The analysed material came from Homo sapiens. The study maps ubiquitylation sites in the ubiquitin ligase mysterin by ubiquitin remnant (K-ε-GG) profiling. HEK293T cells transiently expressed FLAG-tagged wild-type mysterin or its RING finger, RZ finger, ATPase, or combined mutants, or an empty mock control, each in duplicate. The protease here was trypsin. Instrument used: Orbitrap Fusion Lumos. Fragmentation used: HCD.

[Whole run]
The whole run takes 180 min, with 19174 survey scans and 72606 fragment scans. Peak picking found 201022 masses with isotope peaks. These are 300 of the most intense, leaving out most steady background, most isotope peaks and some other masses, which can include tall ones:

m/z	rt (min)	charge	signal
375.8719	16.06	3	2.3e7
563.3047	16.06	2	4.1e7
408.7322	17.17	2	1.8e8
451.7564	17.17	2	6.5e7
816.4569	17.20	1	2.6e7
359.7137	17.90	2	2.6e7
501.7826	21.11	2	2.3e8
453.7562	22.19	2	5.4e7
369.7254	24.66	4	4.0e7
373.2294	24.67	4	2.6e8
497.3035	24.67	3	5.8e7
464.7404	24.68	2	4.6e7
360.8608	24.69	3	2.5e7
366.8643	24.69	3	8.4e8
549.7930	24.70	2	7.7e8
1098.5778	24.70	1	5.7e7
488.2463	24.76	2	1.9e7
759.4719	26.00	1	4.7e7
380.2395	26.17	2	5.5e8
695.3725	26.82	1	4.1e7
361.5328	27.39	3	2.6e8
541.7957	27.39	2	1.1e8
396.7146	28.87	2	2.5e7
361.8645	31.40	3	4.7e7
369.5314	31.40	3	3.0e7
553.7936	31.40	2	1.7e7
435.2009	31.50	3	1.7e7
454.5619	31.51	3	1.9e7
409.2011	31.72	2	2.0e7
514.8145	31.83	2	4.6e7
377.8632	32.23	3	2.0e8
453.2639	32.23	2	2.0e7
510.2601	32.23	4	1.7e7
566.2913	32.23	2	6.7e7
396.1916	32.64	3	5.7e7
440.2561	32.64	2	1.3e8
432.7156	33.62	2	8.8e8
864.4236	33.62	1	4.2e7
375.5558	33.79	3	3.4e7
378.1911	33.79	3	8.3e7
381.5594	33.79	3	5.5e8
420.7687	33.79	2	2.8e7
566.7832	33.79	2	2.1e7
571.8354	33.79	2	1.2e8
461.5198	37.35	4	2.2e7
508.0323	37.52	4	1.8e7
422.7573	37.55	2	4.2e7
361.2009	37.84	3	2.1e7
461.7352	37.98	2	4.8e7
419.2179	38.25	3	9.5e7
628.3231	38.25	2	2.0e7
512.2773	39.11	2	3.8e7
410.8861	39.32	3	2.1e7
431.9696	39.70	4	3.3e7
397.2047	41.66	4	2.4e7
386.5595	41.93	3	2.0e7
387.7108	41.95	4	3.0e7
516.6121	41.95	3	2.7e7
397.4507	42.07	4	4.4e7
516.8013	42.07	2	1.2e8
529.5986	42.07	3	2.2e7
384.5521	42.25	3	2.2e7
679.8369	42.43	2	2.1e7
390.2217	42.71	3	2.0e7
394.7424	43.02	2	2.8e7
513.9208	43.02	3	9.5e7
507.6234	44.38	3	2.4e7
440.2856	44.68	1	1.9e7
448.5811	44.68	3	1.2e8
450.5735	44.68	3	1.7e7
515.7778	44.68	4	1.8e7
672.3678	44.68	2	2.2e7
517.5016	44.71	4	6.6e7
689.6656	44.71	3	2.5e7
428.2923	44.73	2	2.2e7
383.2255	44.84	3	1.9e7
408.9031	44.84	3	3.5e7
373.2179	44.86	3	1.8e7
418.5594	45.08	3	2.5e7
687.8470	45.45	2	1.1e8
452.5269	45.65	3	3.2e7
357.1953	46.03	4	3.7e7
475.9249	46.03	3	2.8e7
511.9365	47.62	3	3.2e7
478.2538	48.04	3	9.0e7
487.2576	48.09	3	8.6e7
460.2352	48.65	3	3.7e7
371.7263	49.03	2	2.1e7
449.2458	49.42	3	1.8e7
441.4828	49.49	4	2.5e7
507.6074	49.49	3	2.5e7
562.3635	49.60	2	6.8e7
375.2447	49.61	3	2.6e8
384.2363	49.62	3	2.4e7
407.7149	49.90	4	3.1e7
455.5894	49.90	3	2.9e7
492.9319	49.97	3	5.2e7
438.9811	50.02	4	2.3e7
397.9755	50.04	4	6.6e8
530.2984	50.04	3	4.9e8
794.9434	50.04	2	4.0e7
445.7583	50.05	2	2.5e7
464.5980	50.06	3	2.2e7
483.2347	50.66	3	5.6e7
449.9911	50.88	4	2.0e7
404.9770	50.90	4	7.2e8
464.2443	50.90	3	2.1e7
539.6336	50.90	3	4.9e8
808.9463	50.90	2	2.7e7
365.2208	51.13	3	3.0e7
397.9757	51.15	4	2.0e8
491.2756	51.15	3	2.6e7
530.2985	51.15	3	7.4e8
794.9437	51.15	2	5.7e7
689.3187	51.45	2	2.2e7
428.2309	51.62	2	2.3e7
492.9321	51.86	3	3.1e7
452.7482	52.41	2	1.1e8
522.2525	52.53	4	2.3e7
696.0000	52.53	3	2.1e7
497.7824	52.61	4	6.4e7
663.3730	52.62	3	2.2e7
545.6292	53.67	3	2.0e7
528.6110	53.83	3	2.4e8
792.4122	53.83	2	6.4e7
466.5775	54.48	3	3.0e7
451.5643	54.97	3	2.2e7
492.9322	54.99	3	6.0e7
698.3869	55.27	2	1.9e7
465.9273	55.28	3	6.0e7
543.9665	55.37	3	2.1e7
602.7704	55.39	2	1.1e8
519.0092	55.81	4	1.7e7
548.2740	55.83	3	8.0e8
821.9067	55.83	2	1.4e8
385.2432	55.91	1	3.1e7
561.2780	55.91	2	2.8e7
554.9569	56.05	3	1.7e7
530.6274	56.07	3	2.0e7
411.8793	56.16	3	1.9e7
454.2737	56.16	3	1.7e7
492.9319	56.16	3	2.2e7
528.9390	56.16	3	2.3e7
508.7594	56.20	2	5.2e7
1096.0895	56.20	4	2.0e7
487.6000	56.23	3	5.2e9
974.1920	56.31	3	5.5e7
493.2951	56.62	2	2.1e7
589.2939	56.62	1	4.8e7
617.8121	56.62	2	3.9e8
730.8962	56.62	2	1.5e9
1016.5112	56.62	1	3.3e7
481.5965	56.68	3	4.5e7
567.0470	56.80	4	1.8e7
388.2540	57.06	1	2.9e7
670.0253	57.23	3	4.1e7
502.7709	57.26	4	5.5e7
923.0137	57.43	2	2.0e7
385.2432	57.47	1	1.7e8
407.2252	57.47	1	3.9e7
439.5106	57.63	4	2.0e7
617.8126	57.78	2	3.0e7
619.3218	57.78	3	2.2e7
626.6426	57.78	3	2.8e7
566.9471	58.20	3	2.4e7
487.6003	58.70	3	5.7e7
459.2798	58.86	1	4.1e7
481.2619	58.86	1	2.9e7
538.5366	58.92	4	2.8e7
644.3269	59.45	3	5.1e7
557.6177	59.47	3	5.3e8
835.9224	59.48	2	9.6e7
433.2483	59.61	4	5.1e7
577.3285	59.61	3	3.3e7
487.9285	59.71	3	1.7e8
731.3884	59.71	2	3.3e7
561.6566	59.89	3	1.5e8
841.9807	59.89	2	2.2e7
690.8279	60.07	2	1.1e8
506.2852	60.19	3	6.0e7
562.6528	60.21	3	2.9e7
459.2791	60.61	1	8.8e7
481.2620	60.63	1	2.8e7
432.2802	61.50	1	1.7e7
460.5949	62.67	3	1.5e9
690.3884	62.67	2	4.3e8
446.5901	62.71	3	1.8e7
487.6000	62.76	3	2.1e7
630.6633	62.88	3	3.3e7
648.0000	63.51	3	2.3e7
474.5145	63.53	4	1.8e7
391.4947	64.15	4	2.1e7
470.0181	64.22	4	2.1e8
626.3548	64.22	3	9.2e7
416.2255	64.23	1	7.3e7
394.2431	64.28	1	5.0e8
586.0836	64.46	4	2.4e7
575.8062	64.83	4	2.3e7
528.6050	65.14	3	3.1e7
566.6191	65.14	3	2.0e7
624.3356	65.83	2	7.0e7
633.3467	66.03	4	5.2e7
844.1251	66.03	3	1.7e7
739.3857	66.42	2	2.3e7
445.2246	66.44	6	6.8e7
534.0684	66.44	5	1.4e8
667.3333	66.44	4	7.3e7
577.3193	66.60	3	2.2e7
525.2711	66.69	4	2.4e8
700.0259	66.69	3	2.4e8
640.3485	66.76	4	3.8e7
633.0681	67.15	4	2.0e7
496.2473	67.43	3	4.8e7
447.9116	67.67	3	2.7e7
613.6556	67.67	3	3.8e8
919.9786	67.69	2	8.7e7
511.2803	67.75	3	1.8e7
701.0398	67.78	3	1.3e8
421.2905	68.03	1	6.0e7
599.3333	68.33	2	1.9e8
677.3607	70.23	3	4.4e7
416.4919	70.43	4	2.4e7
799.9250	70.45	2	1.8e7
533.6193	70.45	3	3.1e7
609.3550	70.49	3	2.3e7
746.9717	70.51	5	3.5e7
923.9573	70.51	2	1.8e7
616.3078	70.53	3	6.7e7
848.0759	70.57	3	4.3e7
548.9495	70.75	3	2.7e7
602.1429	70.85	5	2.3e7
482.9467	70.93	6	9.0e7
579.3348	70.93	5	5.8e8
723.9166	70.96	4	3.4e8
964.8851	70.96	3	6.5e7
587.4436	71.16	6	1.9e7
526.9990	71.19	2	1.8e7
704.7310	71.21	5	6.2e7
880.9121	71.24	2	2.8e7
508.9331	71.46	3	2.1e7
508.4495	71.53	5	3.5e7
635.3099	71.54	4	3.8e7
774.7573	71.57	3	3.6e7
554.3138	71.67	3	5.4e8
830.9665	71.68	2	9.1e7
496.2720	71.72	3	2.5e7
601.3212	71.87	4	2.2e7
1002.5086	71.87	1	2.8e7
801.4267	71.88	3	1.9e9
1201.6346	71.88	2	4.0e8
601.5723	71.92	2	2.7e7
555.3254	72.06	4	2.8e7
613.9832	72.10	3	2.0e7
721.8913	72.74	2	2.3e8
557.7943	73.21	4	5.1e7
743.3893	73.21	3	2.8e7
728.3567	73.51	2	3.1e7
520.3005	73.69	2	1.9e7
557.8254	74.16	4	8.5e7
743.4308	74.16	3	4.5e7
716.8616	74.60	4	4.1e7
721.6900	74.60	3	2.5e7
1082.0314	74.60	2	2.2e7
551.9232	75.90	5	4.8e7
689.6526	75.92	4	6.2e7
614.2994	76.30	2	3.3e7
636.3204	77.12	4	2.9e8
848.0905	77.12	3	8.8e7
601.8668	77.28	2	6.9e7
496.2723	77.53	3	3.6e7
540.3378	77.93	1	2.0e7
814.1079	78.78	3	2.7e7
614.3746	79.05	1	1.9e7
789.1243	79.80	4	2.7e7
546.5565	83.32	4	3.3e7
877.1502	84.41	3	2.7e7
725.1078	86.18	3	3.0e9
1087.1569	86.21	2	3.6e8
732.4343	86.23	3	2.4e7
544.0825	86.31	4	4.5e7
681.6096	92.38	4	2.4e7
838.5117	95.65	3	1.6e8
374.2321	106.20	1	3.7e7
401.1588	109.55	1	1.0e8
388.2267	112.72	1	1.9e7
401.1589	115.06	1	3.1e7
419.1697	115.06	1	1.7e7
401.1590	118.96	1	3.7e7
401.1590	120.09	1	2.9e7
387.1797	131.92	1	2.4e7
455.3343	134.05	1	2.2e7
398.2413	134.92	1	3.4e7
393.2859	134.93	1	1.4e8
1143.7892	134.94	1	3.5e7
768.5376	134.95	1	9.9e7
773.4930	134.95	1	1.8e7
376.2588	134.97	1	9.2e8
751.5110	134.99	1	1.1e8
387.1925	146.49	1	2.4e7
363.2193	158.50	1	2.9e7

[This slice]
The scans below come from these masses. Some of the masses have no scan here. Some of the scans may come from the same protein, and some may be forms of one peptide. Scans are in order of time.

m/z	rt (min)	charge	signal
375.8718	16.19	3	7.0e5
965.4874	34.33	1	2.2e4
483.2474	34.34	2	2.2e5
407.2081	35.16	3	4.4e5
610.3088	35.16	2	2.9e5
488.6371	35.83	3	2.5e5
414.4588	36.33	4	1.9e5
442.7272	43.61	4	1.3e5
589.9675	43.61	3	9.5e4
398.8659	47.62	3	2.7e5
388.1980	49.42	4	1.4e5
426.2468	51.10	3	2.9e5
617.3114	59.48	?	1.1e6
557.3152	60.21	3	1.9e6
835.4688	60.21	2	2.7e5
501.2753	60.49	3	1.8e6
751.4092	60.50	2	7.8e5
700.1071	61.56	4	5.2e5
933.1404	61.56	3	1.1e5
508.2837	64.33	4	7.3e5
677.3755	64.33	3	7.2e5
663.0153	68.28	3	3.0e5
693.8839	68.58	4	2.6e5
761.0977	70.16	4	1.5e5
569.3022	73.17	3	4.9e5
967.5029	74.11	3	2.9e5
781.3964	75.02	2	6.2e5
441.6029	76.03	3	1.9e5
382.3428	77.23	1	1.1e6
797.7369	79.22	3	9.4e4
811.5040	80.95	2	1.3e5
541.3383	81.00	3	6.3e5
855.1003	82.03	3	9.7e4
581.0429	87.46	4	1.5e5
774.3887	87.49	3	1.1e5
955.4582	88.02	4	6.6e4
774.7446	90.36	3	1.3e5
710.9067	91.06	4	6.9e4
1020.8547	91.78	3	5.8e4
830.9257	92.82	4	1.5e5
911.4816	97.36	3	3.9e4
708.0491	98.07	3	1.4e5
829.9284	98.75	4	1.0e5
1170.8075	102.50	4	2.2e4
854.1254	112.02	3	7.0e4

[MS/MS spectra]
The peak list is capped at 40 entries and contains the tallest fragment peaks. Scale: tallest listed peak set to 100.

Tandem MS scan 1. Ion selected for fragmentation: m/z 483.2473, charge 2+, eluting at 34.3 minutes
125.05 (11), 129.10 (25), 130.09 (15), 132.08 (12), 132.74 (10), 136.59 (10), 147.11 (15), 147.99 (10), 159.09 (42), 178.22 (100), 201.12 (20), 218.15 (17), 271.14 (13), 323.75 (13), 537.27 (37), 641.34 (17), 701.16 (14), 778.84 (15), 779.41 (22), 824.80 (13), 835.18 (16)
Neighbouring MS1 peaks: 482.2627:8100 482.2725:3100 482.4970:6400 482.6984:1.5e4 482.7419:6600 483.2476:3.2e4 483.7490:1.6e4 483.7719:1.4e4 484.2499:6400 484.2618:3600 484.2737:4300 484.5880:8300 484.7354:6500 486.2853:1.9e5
Best match: WK(gg)TMSAK [highly likely]
Assigned peaks: 159.09 (Imm-W), 537.27 (y(5)), 129.10 (y(1)-H2O), 779.41 (y(6)), 201.12 (y(2)-NH3), 218.15 (y(2)), 130.09 (y(1)-NH3), 147.11 (y(1))

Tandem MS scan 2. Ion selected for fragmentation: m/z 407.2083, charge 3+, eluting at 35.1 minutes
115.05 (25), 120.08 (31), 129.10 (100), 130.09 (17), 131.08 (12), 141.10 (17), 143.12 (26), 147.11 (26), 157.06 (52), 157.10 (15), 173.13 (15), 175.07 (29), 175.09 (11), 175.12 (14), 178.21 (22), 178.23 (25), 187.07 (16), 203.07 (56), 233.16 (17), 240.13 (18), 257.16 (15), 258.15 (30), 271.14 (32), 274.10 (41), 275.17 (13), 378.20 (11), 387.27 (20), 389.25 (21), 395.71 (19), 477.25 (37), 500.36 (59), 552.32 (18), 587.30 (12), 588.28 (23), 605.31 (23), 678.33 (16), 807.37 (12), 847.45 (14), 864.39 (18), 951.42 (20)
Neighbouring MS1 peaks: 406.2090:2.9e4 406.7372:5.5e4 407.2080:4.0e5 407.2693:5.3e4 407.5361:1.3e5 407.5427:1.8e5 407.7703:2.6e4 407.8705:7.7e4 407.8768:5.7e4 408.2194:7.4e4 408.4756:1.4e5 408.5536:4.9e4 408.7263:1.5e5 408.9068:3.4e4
Best match: SDAVK(gg)QAMQK [almost certain]
Assigned peaks: 129.10 (y(1)-H2O), 203.07 (b(2)), 274.10 (b(3)), 477.25 (y(4)), 258.15 (y(2)-NH3), 175.07 (a(2)), 147.11 (y(1)), 588.28 (y(5)-NH3), 605.31 (y(5)), 130.09 (y(1)-NH3), 257.16 (y(2)-H2O), 847.45 (y(6)), 275.17 (y(2)), 378.20 (y(9)^3)

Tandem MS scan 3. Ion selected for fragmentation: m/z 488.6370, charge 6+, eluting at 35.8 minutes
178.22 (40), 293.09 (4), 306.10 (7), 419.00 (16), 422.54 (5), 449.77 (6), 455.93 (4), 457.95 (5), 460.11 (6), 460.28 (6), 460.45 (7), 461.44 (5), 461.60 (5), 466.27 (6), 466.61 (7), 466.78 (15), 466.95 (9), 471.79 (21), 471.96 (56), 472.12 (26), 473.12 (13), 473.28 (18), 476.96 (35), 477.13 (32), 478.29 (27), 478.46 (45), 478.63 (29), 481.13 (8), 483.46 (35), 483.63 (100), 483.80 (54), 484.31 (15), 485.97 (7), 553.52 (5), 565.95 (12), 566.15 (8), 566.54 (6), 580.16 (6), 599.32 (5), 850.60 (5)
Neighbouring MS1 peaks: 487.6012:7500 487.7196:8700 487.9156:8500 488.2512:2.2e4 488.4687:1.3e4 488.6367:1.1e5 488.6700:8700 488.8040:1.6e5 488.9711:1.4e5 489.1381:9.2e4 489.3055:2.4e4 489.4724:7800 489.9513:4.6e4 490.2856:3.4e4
Best match: unidentified

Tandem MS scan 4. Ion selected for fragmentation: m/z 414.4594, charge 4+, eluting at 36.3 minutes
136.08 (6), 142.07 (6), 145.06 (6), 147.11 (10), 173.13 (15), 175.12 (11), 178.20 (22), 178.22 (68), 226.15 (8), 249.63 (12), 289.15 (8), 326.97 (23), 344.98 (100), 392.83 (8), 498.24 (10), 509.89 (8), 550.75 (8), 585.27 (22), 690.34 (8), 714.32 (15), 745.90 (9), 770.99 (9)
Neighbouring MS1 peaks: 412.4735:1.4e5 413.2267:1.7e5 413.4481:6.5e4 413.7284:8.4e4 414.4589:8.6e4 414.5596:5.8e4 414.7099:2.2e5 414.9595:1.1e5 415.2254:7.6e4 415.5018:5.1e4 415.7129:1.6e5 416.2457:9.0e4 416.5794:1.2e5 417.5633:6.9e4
Best match: IAK(gg)QSGELESHADR [highly likely]
Assigned peaks: 585.27 (y(5)), 714.32 (y(6)), 249.63 (y(4)^2), 175.12 (y(1)), 498.24 (y(4)), 550.75 (y(10)^2)

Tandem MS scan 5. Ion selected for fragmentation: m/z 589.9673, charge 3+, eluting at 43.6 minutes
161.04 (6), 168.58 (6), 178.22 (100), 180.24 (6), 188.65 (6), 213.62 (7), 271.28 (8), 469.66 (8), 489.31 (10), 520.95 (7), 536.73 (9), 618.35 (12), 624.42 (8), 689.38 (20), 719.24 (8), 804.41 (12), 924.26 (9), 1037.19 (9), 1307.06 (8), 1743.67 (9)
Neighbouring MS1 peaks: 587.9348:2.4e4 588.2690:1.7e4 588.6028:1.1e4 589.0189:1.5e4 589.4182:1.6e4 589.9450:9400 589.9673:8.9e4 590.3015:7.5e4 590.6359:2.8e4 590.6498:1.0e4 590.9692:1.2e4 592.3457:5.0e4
Best match: EVHIEK(gg)NDAETLQK [highly likely]
Assigned peaks: 689.38 (y(6)), 804.41 (y(7)), 618.35 (y(5)), 489.31 (y(4))

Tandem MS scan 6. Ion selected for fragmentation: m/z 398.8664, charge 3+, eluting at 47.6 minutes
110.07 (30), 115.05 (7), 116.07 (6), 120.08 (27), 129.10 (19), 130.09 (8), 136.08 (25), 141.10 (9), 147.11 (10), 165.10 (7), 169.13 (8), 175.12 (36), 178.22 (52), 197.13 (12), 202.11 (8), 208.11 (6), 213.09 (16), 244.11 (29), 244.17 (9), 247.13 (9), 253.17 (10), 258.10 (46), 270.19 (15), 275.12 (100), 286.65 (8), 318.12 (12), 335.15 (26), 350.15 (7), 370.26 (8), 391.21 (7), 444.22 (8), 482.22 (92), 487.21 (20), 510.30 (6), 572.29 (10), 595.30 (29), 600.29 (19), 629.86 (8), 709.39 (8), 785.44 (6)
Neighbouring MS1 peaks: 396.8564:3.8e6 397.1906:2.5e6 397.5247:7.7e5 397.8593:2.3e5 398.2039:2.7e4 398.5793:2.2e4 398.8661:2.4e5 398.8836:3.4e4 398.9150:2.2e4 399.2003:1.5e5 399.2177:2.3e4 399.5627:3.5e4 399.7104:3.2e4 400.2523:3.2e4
Best match: HHPDLIFC(cam)R [almost certain]
Assigned peaks: 275.12 (b(2)), 482.22 (y(3)), 175.12 (y(1)), 110.07 (Imm-H), 595.30 (y(4)), 244.11 (b(4)^2), 120.08 (Imm-F), 335.15 (y(2)), 487.21 (b(4)), 600.29 (b(5)), 213.09 (int. PD), 318.12 (y(2)-NH3), 572.29 (a(5)), 247.13 (a(2)), 350.15 (int. HPD)

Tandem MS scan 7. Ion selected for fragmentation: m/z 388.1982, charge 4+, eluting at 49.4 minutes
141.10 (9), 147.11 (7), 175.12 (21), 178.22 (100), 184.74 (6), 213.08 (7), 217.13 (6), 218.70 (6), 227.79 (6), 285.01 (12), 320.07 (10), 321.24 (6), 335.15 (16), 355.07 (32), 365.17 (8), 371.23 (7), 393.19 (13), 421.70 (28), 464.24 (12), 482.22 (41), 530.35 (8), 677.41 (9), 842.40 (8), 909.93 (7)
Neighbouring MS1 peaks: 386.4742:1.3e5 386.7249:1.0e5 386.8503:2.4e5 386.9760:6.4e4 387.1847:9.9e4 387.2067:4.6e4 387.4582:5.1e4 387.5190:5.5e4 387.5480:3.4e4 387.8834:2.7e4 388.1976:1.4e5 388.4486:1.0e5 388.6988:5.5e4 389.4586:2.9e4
Relative to scan 6, the neutral mass is about 355.19 Da heavier. Shared peaks include scan 6's y(1), y(2) and y(3). Moved by the same mass, divided by the ion's charge: that scan's b(4) to 842.40 (b(6) here), b(4)^2 to 421.70 (b(6)^2 here).
Best match: (ac)-AK(gg)HHPDLIFC(cam)R [highly likely]
Assigned peaks: 482.22 (y(3)), 421.70 (b(6)^2), 175.12 (y(1)), 335.15 (y(2)), 842.40 (b(6))

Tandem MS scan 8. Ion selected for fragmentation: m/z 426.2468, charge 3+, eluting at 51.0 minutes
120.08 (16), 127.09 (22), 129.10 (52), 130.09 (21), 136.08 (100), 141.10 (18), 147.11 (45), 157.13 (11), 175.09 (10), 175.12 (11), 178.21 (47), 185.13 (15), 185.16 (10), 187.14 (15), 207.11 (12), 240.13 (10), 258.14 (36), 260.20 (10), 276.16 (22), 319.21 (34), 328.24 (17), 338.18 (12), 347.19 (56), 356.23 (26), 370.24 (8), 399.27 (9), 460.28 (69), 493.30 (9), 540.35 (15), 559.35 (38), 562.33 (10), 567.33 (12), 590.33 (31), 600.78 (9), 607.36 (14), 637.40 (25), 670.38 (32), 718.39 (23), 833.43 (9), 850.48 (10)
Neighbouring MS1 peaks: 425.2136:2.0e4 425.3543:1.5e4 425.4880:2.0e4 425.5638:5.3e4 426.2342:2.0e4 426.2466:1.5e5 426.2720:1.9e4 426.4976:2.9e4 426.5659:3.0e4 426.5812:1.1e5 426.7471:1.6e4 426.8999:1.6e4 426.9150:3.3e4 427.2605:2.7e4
Best match: K(gg)LAYQVLAEK [almost certain]
Assigned peaks: 136.08 (Imm-Y), 460.28 (y(4)), 347.19 (y(3)), 129.10 (y(1)-H2O), 147.11 (y(1)), 559.35 (y(5)), 258.14 (y(2)-H2O), 670.38 (y(6)-NH3), 590.33 (b(4)), 356.23 (b(2)), 718.39 (b(5)), 276.16 (y(2)), 130.09 (y(1)-NH3), 328.24 (a(2)), 185.13 (int. LA), 157.13 (int. LA-CO), 562.33 (a(4)), 399.27 (a(3)), 833.43 (y(7)-NH3)

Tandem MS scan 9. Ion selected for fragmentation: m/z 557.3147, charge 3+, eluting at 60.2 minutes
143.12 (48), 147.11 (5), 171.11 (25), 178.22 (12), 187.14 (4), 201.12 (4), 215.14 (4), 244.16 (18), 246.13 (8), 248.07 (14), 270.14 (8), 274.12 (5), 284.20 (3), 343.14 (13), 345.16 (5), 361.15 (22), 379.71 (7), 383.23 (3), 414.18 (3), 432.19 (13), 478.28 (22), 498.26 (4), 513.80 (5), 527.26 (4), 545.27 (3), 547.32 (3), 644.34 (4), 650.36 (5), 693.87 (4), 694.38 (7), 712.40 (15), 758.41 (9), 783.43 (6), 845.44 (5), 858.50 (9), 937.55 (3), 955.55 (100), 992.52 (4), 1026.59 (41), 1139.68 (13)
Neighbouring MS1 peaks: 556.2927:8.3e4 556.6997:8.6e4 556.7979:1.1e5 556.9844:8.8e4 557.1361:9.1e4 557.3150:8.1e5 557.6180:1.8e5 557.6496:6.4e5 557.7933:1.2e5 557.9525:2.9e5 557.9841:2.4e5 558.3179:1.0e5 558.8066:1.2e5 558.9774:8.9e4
Best match: AVLSC(cam)IAPSAK(gg)TLPK [almost certain]
Assigned peaks: 955.55 (y(8)), 143.12 (a(2)), 1026.59 (y(9)), 171.11 (b(2)), 361.15 (int. LSC(cam)), 478.28 (y(8)^2), 244.16 (y(2)), 712.40 (int. PSAK(gg)TL), 248.07 (int. SC(cam)), 343.14 (int. LSC(cam)-H2O), 432.19 (int. SC(cam)IA), 1139.68 (y(10)), 858.50 (y(7)), 246.13 (int. C(cam)I-CO), 274.12 (int. C(cam)I), 345.16 (int. C(cam)IA), 513.80 (y(9)^2), 147.11 (y(1)), 650.36 (y(11)^2), 201.12 (int. LS), 187.14 (int. TL-CO), 693.87 (y(12)^2), 498.26 (int. PSAK(gg)), 644.34 (b(6)), 215.14 (int. TL), 937.55 (y(8)-H2O), 284.20 (b(3))

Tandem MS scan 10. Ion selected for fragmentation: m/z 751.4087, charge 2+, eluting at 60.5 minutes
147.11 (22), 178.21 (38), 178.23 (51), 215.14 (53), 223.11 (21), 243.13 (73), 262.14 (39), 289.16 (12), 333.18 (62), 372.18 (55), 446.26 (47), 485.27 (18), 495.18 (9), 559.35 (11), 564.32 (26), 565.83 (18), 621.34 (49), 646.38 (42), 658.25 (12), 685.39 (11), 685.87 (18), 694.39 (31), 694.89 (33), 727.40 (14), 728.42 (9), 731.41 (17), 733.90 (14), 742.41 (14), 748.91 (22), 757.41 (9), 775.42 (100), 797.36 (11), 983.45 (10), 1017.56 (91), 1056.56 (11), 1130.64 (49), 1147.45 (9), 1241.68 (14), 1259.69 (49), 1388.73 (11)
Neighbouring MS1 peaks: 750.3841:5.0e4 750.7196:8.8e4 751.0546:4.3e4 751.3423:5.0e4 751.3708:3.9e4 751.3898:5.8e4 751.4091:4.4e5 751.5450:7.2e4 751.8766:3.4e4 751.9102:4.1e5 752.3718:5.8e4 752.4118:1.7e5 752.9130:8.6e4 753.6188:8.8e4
Best match: LEELK(gg)ESILADK [almost certain]
Assigned peaks: 775.42 (y(7)), 1017.56 (y(8)), 243.13 (b(2)), 333.18 (y(3)), 372.18 (b(3)), 215.14 (a(2)), 1259.69 (y(10)), 1130.64 (y(9)), 621.34 (y(10)-H2O^2), 446.26 (y(4)), 646.38 (y(6)), 262.14 (y(2)), 147.11 (y(1)), 485.27 (int. ELK(gg)), 685.87 (y(11)-H2O^2), 565.83 (y(9)^2), 742.41 (precursor-H2O^2), 1241.68 (y(10)-H2O), 727.40 (b(5)), 1388.73 (y(11)), 559.35 (y(5)), 1056.56 (b(8)), 757.41 (y(7)-H2O)

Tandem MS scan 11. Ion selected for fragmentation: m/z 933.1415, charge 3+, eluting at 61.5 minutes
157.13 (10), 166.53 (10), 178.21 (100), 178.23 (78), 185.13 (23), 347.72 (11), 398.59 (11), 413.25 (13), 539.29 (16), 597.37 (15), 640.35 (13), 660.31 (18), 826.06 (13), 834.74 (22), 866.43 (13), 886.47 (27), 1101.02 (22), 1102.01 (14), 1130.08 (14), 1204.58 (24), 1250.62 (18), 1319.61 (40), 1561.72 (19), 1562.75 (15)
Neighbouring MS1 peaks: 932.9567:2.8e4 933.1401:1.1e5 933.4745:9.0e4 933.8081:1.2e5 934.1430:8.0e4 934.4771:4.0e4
Best match: ALLGK(gg)GAQVNAVNQN(deam)GC(cam)TPLHYAASK [highly likely]
Assigned peaks: 1319.61 (y(12)), 886.47 (y(8)), 1204.58 (y(11)), 185.13 (b(2)), 1101.02 (y(21)^2), 1561.72 (y(14)), 660.31 (y(12)^2), 1250.62 (y(23)^2), 539.29 (y(5)), 597.37 (b(5)), 1130.08 (b(21)^2), 157.13 (a(2))

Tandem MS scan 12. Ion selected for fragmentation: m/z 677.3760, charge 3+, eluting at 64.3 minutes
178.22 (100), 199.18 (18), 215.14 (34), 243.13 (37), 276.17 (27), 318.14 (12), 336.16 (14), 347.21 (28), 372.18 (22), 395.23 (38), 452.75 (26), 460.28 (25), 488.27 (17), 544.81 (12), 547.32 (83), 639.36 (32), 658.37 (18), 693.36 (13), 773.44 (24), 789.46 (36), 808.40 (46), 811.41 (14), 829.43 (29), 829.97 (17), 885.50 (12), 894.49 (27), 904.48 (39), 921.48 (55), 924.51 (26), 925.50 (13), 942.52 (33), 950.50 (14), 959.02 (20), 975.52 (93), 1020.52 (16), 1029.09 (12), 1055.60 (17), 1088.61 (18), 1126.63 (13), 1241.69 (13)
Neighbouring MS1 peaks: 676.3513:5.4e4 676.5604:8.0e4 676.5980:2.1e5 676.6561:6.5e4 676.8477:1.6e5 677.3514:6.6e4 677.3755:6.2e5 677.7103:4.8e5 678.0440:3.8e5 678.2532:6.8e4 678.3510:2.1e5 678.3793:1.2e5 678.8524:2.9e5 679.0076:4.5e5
Compared with scan 10, the neutral mass is about 528.30 Da heavier. Recurring here: that scan's b(2) and b(3). Moved by the same mass, divided by the ion's charge: that scan's y(9)^2 to 829.97 (y(14)^2 here).
Best match: LEELKESILADK(gg)SLATR [almost certain]
Assigned peaks: 975.52 (y(8)), 547.32 (y(5)), 904.48 (y(7)), 395.23 (y(6)^2), 243.13 (b(2)), 789.46 (y(6)), 215.14 (a(2)), 942.52 (b(8)), 829.43 (b(7)), 347.21 (y(3)), 276.17 (y(2)), 894.49 (y(15)^2), 452.75 (y(7)^2), 924.51 (b(8)-H2O), 460.28 (y(4)), 773.44 (y(13)^2), 372.18 (b(3)), 959.02 (y(16)^2), 1088.61 (y(9)), 1055.60 (b(9)), 829.97 (y(14)^2), 488.27 (y(8)^2), 811.41 (b(7)-H2O), 950.50 (y(16)-NH3^2), 925.50 (b(8)-NH3), 1126.63 (b(10)), 544.81 (y(9)^2), 885.50 (y(15)-H2O^2)

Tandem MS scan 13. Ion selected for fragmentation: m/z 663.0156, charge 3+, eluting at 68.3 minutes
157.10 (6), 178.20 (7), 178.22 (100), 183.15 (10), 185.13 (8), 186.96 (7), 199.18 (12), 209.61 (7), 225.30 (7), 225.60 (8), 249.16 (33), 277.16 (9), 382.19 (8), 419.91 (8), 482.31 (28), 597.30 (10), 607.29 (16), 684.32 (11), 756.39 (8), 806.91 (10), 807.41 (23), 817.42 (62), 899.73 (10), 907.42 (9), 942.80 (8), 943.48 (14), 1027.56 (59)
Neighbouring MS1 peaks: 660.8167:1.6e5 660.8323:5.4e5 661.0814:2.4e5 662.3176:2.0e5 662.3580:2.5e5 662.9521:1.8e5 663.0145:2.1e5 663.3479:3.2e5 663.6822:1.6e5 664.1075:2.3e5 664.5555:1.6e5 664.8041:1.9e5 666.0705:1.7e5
Best match: YISPDAAK(gg)PIPITEAMR [highly likely]
Assigned peaks: 817.42 (y(7)), 1027.56 (y(9)), 249.16 (a(2)), 607.29 (y(5)), 597.30 (int. PDAAK(gg)), 277.16 (b(2))

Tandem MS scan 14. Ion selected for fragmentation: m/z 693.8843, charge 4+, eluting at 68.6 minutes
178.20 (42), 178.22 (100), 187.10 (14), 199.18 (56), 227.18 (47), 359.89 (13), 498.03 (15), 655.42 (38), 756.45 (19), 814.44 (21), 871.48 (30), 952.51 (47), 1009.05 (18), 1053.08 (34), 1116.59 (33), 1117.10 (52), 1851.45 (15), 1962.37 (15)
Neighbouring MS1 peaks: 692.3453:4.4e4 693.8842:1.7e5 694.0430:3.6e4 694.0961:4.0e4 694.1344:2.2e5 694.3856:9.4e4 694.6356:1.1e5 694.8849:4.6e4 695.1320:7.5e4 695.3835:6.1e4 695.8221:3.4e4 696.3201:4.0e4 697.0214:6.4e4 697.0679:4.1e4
Best match: LLVSQGASIYIENKEEK(gg)TPLQVAK [about even]; LLVSQGASIYIENK(gg)EEKTPLQVAK [less likely]
These differ only in where the modification sits.
Assigned peaks (top candidate): 199.18 (a(2)), 1117.10 (y(19)^2 M+1), 952.51 (y(15)^2), 227.18 (b(2)), 655.42 (y(6)), 1116.59 (y(19)^2), 814.44 (y(13)^2), 756.45 (y(7))

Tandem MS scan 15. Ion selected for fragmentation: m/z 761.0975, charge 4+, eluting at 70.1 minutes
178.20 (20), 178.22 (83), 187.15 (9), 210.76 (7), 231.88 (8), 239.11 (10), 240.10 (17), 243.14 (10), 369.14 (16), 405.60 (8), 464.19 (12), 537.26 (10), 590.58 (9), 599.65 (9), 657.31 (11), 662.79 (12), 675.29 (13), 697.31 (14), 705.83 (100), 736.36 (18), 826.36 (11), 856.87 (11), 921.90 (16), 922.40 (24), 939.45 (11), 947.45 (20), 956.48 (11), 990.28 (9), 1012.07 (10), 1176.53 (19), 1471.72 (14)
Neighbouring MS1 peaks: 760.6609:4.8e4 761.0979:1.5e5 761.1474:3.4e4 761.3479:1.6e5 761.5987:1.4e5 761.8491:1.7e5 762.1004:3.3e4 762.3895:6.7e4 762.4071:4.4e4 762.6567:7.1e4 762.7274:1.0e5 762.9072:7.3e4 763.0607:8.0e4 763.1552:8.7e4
Best match: QQEVETELK(gg)MWDPHNDPNAQGDAFK [highly likely]
Assigned peaks: 705.83 (y(13)^2), 922.40 (y(16)^2 M+1), 947.45 (y(9)), 1176.53 (y(11)), 736.36 (y(7)), 240.10 (b(2)-NH3), 369.14 (b(3)-NH3), 921.90 (y(16)^2), 697.31 (b(6)-H2O), 675.29 (int. K(gg)MWD), 464.19 (int. DPHN), 657.31 (y(12)^2), 939.45 (b(8)-H2O), 826.36 (b(7)-H2O), 537.26 (y(5)), 239.11 (b(2)-H2O)

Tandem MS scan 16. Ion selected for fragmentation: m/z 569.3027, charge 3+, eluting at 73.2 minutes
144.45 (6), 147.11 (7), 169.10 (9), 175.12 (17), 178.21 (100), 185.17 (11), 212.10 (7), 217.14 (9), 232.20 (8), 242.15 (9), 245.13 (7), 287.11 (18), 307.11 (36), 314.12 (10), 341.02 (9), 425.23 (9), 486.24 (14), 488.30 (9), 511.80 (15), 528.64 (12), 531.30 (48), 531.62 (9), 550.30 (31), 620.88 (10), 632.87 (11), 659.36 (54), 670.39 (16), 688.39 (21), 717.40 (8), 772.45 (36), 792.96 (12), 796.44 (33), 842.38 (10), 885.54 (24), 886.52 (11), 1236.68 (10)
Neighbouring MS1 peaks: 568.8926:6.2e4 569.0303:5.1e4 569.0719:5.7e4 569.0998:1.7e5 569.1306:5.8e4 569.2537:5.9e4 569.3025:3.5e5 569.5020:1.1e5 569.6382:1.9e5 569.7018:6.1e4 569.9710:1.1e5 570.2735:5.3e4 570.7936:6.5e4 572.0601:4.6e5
Best match: (pyro)-QAMQK(gg)HLLQGWLR [almost certain]
Assigned peaks: 659.36 (y(5)), 531.30 (y(4)), 772.45 (y(6)), 885.54 (y(7)), 688.39 (y(10)-NH3^2), 175.12 (y(1)), 511.80 (y(8)^2), 632.87 (y(9)^2), 314.12 (b(3))

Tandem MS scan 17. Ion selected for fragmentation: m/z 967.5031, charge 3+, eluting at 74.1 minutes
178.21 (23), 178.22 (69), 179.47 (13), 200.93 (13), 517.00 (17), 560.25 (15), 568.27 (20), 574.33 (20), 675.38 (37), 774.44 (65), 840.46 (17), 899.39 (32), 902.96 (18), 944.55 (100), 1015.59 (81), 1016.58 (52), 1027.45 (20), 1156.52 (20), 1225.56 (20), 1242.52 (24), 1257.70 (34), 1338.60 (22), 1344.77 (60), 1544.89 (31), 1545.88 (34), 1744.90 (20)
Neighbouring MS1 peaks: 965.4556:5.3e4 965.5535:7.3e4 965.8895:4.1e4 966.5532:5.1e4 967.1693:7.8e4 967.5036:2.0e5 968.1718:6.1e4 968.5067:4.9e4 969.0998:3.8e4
Best match: unknown

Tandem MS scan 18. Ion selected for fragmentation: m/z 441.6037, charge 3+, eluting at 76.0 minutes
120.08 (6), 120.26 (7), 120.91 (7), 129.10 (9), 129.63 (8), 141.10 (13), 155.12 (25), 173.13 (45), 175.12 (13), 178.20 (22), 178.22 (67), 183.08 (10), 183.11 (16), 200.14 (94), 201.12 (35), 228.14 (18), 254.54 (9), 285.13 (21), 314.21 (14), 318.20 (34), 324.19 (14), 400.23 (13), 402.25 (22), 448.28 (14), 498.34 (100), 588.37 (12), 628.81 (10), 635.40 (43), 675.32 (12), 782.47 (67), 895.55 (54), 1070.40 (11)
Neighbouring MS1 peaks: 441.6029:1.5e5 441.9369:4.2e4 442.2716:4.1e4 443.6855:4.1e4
Best match: NITVIFHPLLR [almost certain]
Assigned peaks: 498.34 (y(4)), 200.14 (a(2)), 782.47 (y(6)), 895.55 (y(7)), 173.13 (int. TV-CO), 635.40 (y(5)), 201.12 (int. TV), 318.20 (y(5)^2), 285.13 (int. FH), 228.14 (b(2)), 183.11 (int. TV-H2O), 314.21 (int. ITV), 448.28 (y(7)^2), 175.12 (y(1)), 120.08 (Imm-F)

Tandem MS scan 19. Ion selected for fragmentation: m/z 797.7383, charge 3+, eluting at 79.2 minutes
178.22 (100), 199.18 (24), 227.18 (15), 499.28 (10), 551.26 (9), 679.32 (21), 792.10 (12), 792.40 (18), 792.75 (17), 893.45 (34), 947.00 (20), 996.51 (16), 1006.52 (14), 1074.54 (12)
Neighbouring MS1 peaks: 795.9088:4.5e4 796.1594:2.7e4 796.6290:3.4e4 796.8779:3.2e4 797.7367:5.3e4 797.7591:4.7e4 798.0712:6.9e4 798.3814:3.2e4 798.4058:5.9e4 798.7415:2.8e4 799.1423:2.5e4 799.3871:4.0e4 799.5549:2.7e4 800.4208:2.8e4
Best match: LIEAK(gg)EALENC(cam)ITLQDFNR [highly likely]
Assigned peaks: 893.45 (y(7)), 199.18 (a(2)), 679.32 (y(5)), 792.40 (y(6)), 227.18 (b(2)), 1006.52 (y(8)), 551.26 (y(4))

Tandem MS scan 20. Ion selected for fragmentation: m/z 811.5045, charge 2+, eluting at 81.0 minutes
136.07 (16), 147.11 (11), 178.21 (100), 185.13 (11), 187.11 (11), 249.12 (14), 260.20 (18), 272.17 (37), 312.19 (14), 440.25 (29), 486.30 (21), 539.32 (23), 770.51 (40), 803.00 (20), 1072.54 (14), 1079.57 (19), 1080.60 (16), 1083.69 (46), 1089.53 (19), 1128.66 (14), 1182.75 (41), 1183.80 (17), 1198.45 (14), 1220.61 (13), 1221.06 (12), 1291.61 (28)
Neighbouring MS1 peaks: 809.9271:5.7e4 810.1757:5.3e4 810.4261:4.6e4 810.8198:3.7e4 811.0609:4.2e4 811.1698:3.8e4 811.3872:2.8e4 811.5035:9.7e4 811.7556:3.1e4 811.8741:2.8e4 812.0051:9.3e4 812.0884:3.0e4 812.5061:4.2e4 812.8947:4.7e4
Best match: TPLQVAK(gg)GGLGLILK [highly likely]
Assigned peaks: 1083.69 (y(10)), 1182.75 (y(11)), 770.51 (y(8)), 440.25 (b(4)), 539.32 (b(5)), 803.00 (precursor-NH3^2), 260.20 (y(2)), 312.19 (b(3)), 147.11 (y(1))

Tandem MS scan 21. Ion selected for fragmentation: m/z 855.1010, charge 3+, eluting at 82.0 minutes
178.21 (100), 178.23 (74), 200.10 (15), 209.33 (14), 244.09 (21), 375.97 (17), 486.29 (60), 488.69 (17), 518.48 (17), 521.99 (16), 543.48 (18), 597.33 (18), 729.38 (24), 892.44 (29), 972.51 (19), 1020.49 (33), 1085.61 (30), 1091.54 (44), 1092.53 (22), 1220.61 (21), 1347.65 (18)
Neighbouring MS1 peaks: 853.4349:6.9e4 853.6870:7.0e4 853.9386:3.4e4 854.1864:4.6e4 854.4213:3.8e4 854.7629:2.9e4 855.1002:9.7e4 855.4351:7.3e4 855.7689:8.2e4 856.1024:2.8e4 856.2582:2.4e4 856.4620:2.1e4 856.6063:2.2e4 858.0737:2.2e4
Best match: IAK(gg)MIVSDIMQQAQYDQPLEK [highly likely]
Assigned peaks: 486.29 (y(4)), 1091.54 (y(9)), 1020.49 (y(8)), 1085.61 (b(9)), 892.44 (y(7)), 729.38 (y(6)), 244.09 (int. DQ), 972.51 (b(8)), 597.33 (y(5)-NH3), 1347.65 (y(11)), 200.10 (int. QA)

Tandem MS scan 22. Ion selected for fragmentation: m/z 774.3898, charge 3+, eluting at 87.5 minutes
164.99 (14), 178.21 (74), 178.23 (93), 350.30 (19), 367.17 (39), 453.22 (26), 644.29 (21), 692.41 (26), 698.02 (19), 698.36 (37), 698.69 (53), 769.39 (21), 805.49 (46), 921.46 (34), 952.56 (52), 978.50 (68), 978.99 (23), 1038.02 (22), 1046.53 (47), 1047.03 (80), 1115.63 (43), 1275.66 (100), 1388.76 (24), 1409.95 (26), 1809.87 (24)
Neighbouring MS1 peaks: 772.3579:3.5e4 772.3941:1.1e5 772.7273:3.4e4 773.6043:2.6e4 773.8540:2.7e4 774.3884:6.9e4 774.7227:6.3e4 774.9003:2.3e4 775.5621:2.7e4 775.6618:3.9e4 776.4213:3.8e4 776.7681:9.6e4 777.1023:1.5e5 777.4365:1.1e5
Best match: TQHLSNDHIC(cam)YFLYQILR [almost certain]
Assigned peaks: 1275.66 (y(9)), 952.56 (y(7)), 1046.53 (y(16)^2), 805.49 (y(6)), 1115.63 (y(8)), 367.17 (b(3)), 921.46 (y(14)^2), 692.41 (y(5)), 1038.02 (y(16)-NH3^2), 698.02 (y(16)^3)

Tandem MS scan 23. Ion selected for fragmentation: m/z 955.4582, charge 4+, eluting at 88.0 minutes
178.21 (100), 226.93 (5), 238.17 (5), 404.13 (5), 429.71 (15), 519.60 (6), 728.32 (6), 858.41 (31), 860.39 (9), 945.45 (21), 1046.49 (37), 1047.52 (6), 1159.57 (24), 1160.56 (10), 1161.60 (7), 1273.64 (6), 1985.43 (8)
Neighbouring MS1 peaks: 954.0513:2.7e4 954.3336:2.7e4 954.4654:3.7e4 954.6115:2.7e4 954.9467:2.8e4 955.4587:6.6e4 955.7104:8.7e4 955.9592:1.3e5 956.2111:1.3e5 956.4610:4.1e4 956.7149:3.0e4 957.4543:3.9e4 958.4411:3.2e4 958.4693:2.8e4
Best match: TSQDYQALTVHDNLAMK(gg)IC(cam)NEILTSPC(cam)SPEIR [about even]
Assigned peaks: 1046.49 (y(9)), 858.41 (y(7)), 1159.57 (y(10)), 945.45 (y(8)), 429.71 (y(7)^2), 728.32 (b(13)-H2O^2)

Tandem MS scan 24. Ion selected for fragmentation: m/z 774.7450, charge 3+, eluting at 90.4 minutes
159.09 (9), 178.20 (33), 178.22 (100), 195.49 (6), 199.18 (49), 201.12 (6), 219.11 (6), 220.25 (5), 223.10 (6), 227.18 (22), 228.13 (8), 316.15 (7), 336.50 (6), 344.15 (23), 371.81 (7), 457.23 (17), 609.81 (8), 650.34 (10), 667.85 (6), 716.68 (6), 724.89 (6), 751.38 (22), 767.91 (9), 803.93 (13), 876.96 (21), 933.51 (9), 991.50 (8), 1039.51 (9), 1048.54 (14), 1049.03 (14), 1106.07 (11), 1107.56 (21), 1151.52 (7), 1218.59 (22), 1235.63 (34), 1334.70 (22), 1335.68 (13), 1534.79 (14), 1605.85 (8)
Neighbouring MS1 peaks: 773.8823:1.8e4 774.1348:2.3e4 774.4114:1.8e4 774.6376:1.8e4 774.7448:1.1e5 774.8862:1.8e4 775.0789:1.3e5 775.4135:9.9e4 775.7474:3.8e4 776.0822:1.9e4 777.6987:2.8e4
Best match: ILDDIFASLVQNK(gg)TTSDLSK [almost certain]
Assigned peaks: 199.18 (a(2)), 1235.63 (y(10)), 344.15 (int. LDD), 751.38 (y(7)), 1334.70 (y(11)), 1218.59 (y(10)-NH3), 227.18 (b(2)), 876.96 (y(15)^2), 1107.56 (y(9)), 457.23 (b(4)), 1048.54 (y(18)^2), 1534.79 (y(13)), 650.34 (y(6)), 767.91 (y(13)^2), 933.51 (y(16)^2), 1039.51 (y(18)-H2O^2), 1605.85 (y(14)), 609.81 (y(10)-NH3^2), 228.13 (int. VQ), 316.15 (int. SDL), 667.85 (y(11)^2), 201.12 (int. SL)

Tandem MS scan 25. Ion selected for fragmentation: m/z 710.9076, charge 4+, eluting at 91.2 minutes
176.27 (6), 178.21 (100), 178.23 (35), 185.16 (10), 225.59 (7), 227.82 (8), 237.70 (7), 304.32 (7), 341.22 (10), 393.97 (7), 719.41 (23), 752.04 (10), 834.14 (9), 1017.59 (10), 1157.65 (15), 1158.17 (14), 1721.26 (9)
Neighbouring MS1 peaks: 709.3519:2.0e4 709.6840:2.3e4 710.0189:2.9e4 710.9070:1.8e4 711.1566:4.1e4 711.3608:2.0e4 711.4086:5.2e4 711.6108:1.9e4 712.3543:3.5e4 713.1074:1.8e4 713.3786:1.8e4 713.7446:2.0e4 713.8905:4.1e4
Best match: IVQWPAITYKPLLDK(gg)AGLGSITSVR [less likely]; IVQWPAITYK(gg)PLLDKAGLGSITSVR [less likely]
These differ only in where the modification sits.
Assigned peaks (top candidate): 719.41 (y(7)), 1157.65 (y(21)^2), 341.22 (b(3)), 185.16 (a(2)), 834.14 (y(22)^3)

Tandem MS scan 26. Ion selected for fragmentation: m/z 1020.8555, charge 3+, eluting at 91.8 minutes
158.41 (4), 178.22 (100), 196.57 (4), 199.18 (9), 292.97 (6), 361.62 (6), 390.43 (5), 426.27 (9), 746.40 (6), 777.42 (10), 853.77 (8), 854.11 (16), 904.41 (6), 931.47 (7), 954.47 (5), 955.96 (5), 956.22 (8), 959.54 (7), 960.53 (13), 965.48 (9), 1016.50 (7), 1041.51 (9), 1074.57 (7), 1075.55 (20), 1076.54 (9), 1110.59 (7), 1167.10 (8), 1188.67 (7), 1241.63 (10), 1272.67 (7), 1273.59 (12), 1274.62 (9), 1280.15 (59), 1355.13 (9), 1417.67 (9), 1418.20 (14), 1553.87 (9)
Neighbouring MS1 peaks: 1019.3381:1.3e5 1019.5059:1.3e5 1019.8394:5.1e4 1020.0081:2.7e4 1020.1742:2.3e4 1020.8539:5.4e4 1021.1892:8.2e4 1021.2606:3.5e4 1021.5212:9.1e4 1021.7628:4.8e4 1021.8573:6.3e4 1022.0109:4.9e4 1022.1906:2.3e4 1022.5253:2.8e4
Best match: LLGSMPENAQIDDDVFDKINK(gg)AMLIR [about even]; LLGSMPENAQIDDDVFDK(gg)INKAMLIR [less likely]
These differ only in where the modification sits.
Assigned peaks (top candidate): 1280.15 (y(21)^2), 1041.51 (b(10)), 199.18 (a(2)), 1417.67 (y(24)^2), 1167.10 (y(19)^2), 959.54 (y(7)), 1074.57 (y(17)^2)

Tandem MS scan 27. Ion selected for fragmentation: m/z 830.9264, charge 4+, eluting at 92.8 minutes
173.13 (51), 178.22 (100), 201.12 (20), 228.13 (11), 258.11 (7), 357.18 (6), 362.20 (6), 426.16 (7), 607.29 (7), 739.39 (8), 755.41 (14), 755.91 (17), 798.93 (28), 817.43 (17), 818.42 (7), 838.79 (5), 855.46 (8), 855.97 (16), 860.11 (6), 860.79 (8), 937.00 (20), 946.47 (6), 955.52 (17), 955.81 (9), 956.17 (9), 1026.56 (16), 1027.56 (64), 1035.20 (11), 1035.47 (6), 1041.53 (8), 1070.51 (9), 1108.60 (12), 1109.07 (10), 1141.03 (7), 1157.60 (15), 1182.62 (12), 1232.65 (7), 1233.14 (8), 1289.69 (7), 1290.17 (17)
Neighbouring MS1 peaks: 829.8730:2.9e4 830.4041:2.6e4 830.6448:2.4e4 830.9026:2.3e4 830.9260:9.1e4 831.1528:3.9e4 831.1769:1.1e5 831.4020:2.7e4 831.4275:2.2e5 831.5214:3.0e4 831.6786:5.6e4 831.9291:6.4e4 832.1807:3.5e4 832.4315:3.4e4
Against scan 13, the neutral mass is about 1333.65 Da heavier. The peaks in common include scan 13's y(5), y(7) and y(9).
Best match: SIEQDAVNTFTK(gg)YISPDAAKPIPITEAMR [highly likely]
Assigned peaks: 1027.56 (y(9)), 173.13 (a(2)), 798.93 (y(15)^2), 201.12 (b(2)), 937.00 (y(17)^2), 817.43 (y(7)), 755.91 (y(14)^2 M+1), 855.97 (y(16)^2 M+1), 755.41 (y(14)^2), 1108.60 (y(19)^2), 855.46 (y(16)^2), 739.39 (y(19)^3), 1289.69 (y(22)^2), 607.29 (y(5)), 258.11 (int. EQ), 1232.65 (y(21)^2), 946.47 (b(16)-NH3^2), 860.11 (y(22)^3)

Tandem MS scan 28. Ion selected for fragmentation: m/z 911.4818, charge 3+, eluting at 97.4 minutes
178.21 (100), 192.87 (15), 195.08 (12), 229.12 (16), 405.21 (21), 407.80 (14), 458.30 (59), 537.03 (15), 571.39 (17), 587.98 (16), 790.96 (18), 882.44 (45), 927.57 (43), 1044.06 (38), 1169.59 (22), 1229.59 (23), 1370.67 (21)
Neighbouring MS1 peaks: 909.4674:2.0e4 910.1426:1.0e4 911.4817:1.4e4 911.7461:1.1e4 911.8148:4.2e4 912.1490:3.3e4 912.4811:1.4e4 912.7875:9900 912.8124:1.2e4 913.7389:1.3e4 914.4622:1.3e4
Best match: VEGFLTPNK(gg)YDNEAIGLWLPLTK [about even]
Assigned peaks: 458.30 (y(4)), 927.57 (y(8)), 571.39 (y(5)), 229.12 (b(2))

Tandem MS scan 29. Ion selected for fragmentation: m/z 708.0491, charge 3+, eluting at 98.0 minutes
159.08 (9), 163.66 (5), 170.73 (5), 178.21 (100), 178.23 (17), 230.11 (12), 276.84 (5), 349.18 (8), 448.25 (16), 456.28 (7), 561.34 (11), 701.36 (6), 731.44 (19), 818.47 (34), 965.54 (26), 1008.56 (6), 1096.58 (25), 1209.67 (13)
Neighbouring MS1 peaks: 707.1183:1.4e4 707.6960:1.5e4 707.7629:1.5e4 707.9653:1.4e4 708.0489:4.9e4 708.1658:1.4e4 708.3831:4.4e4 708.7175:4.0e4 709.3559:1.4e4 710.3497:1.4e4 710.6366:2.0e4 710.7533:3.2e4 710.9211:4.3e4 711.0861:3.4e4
Best match: TGAAEGLAK(gg)LMFSGLLVSSR [almost certain]
Assigned peaks: 818.47 (y(8)), 965.54 (y(9)), 1096.58 (y(10)), 731.44 (y(7)), 448.25 (y(4)), 1209.67 (y(11)), 230.11 (b(3)), 561.34 (y(5)), 159.08 (b(2)), 349.18 (y(3))

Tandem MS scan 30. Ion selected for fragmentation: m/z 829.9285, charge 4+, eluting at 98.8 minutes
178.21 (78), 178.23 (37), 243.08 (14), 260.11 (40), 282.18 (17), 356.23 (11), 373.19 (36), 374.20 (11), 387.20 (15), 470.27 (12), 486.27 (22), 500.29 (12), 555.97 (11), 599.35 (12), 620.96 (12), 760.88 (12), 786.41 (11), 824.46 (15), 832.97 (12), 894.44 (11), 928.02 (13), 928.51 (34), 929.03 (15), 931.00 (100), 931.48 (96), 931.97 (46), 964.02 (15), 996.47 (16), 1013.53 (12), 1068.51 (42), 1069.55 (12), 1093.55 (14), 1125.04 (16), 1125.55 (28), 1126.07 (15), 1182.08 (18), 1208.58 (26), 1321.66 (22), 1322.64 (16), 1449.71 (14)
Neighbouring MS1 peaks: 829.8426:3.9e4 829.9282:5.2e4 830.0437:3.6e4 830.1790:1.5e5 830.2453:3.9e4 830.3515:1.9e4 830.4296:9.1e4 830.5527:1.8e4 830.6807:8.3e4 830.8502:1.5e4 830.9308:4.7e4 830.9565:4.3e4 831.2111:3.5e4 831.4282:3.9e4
Best match: VC(cam)LLINK(gg)LLGSMPENAQIDDDVFDKINK [highly likely]
Assigned peaks: 1068.51 (y(19)^2), 260.11 (b(2)), 373.19 (b(3)), 1125.55 (y(20)^2 M+1), 1208.58 (y(10)), 1321.66 (y(11)), 486.27 (b(4)), 1125.04 (y(20)^2), 996.47 (y(17)^2), 387.20 (int. C(cam)LL), 1449.71 (y(12)), 1093.55 (y(9)), 470.27 (int. INK(gg)), 620.96 (y(16)^3), 760.88 (y(13)^2), 599.35 (b(5)), 374.20 (y(6)-NH3^2)

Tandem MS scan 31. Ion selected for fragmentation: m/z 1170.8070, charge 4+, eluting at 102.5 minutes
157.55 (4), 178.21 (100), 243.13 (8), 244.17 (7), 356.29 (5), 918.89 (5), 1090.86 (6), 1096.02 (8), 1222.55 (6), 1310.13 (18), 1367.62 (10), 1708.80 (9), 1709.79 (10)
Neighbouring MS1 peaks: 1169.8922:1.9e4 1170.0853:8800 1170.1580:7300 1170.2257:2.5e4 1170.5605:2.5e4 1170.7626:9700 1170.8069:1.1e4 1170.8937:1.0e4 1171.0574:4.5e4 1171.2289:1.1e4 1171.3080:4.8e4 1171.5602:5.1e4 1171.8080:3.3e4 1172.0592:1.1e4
Best match: IEVEQALAHPYLEQYYDPSDEPIAEAPFK(gg)FDMELDDLPK [about even]
Assigned peaks: 1708.80 (y(13)), 243.13 (b(2)), 244.17 (y(2)), 1222.55 (y(10))

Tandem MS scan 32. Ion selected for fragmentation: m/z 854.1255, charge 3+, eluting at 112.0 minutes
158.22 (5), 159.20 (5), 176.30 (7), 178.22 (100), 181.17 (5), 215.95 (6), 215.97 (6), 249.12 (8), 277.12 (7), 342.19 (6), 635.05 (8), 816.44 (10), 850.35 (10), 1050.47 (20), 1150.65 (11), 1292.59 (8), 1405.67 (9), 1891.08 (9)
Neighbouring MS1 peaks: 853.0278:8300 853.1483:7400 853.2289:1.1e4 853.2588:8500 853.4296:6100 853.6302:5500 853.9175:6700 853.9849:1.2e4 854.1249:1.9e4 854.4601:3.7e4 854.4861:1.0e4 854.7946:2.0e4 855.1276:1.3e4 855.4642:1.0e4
Best match: EFIGQQLILIIK(gg)SLDTSEEGGR [highly likely]
Assigned peaks: 1050.47 (y(10)), 816.44 (b(7)), 850.35 (y(8)), 1405.67 (y(12)), 249.12 (a(2)), 1292.59 (y(11)), 277.12 (b(2))

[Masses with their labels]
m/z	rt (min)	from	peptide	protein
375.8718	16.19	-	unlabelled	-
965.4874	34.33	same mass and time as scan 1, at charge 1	WK(gg)TMSAK	HMGB1 (or a close relative)
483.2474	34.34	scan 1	WK(gg)TMSAK	HMGB1 (or a close relative)
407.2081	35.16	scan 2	SDAVK(gg)QAMQK	NCAPG
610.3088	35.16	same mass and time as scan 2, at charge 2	SDAVK(gg)QAMQK	NCAPG
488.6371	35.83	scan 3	unlabelled	-
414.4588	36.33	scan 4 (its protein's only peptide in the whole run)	IAK(gg)QSGELESHADR	CEP68 (rests on one peptide)
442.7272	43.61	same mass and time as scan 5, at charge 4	EVHIEK(gg)NDAETLQK	NCAPG
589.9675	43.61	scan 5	EVHIEK(gg)NDAETLQK	NCAPG
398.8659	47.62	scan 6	HHPDLIFC(cam)R	PHF5A
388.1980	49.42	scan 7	(ac)-AK(gg)HHPDLIFC(cam)R	PHF5A
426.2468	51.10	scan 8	K(gg)LAYQVLAEK	NCAPG
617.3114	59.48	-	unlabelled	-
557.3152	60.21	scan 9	AVLSC(cam)IAPSAK(gg)TLPK	NCAPG
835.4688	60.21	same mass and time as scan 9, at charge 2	AVLSC(cam)IAPSAK(gg)TLPK	NCAPG
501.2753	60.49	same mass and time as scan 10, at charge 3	LEELK(gg)ESILADK	PSMD10
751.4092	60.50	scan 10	LEELK(gg)ESILADK	PSMD10
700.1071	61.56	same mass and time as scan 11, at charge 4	ALLGK(gg)GAQVNAVNQN(deam)GC(cam)TPLHYAASK	PSMD10
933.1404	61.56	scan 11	ALLGK(gg)GAQVNAVNQN(deam)GC(cam)TPLHYAASK	PSMD10
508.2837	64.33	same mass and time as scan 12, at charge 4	LEELKESILADK(gg)SLATR	PSMD10
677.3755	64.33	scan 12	LEELKESILADK(gg)SLATR	PSMD10
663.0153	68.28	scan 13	YISPDAAK(gg)PIPITEAMR	AKAP10
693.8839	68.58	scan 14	LLVSQGASIYIENKEEK(gg)TPLQVAK (site uncertain)	PSMD10
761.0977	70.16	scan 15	QQEVETELK(gg)MWDPHNDPNAQGDAFK	SNRNP70
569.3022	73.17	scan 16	(pyro)-QAMQK(gg)HLLQGWLR	NCAPG
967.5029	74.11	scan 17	unlabelled	-
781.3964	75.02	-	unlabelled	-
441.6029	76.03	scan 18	NITVIFHPLLR	EXOC4
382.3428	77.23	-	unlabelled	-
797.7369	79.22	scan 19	LIEAK(gg)EALENC(cam)ITLQDFNR	NCAPG
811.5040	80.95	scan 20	TPLQVAK(gg)GGLGLILK	PSMD10
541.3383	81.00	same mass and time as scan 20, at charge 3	TPLQVAK(gg)GGLGLILK	PSMD10
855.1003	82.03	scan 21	IAK(gg)MIVSDIMQQAQYDQPLEK	AKAP10
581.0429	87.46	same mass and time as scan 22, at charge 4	TQHLSNDHIC(cam)YFLYQILR	MAPK1
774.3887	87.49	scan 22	TQHLSNDHIC(cam)YFLYQILR	MAPK1
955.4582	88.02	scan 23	TSQDYQALTVHDNLAMK(gg)IC(cam)NEILTSPC(cam)SPEIR (uncertain)	NCAPG, if the peptide is right
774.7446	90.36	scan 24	ILDDIFASLVQNK(gg)TTSDLSK	KDM3A
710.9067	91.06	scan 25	IVQWPAITYKPLLDK(gg)AGLGSITSVR (only a guess)	KDM3A, if the peptide is right
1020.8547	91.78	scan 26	LLGSMPENAQIDDDVFDKINK(gg)AMLIR (uncertain)	NCAPG, if the peptide is right
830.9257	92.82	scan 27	SIEQDAVNTFTK(gg)YISPDAAKPIPITEAMR	AKAP10
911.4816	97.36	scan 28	VEGFLTPNK(gg)YDNEAIGLWLPLTK (uncertain)	KDM3A, if the peptide is right
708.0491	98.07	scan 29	TGAAEGLAK(gg)LMFSGLLVSSR	NCAPG
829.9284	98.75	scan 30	VC(cam)LLINK(gg)LLGSMPENAQIDDDVFDKINK	NCAPG
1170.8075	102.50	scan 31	IEVEQALAHPYLEQYYDPSDEPIAEAPFK(gg)FDMELDDLPK (uncertain)	MAPK1, if the peptide is right
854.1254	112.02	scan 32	EFIGQQLILIIK(gg)SLDTSEEGGR	NCAPG

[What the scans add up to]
- Scans 2, 5, 8, 9, 16, 19, 29, 30 and 32: 9 peptides of Condensin complex subunit 3 (NCAPG, Q9BPX3). These scans cover residues 118-145, 198-212, 226-235, 258-275, 399-420, 499-517, 546-559 and 709-728 of its 1015 residues. Scans 23 and 26 may belong here too.
- Scans 6 and 7: 2 peptides of PHD finger-like domain-containing protein 5A (PHF5A, Q7RTV0). These scans cover residues 2-12 of its 110 residues.
- Scans 10, 11, 12, 14 and 20: 5 peptides of 26S proteasome non-ATPase regulatory subunit 10 (PSMD10, O75832). These scans cover residues 19-35, 91-116 and 190-221 of its 226 residues.
- Scans 13, 21 and 27: 3 peptides of A-kinase anchor protein 10, mitochondrial (AKAP10, O43572). These scans cover residues 293-321 and 638-658 of its 662 residues.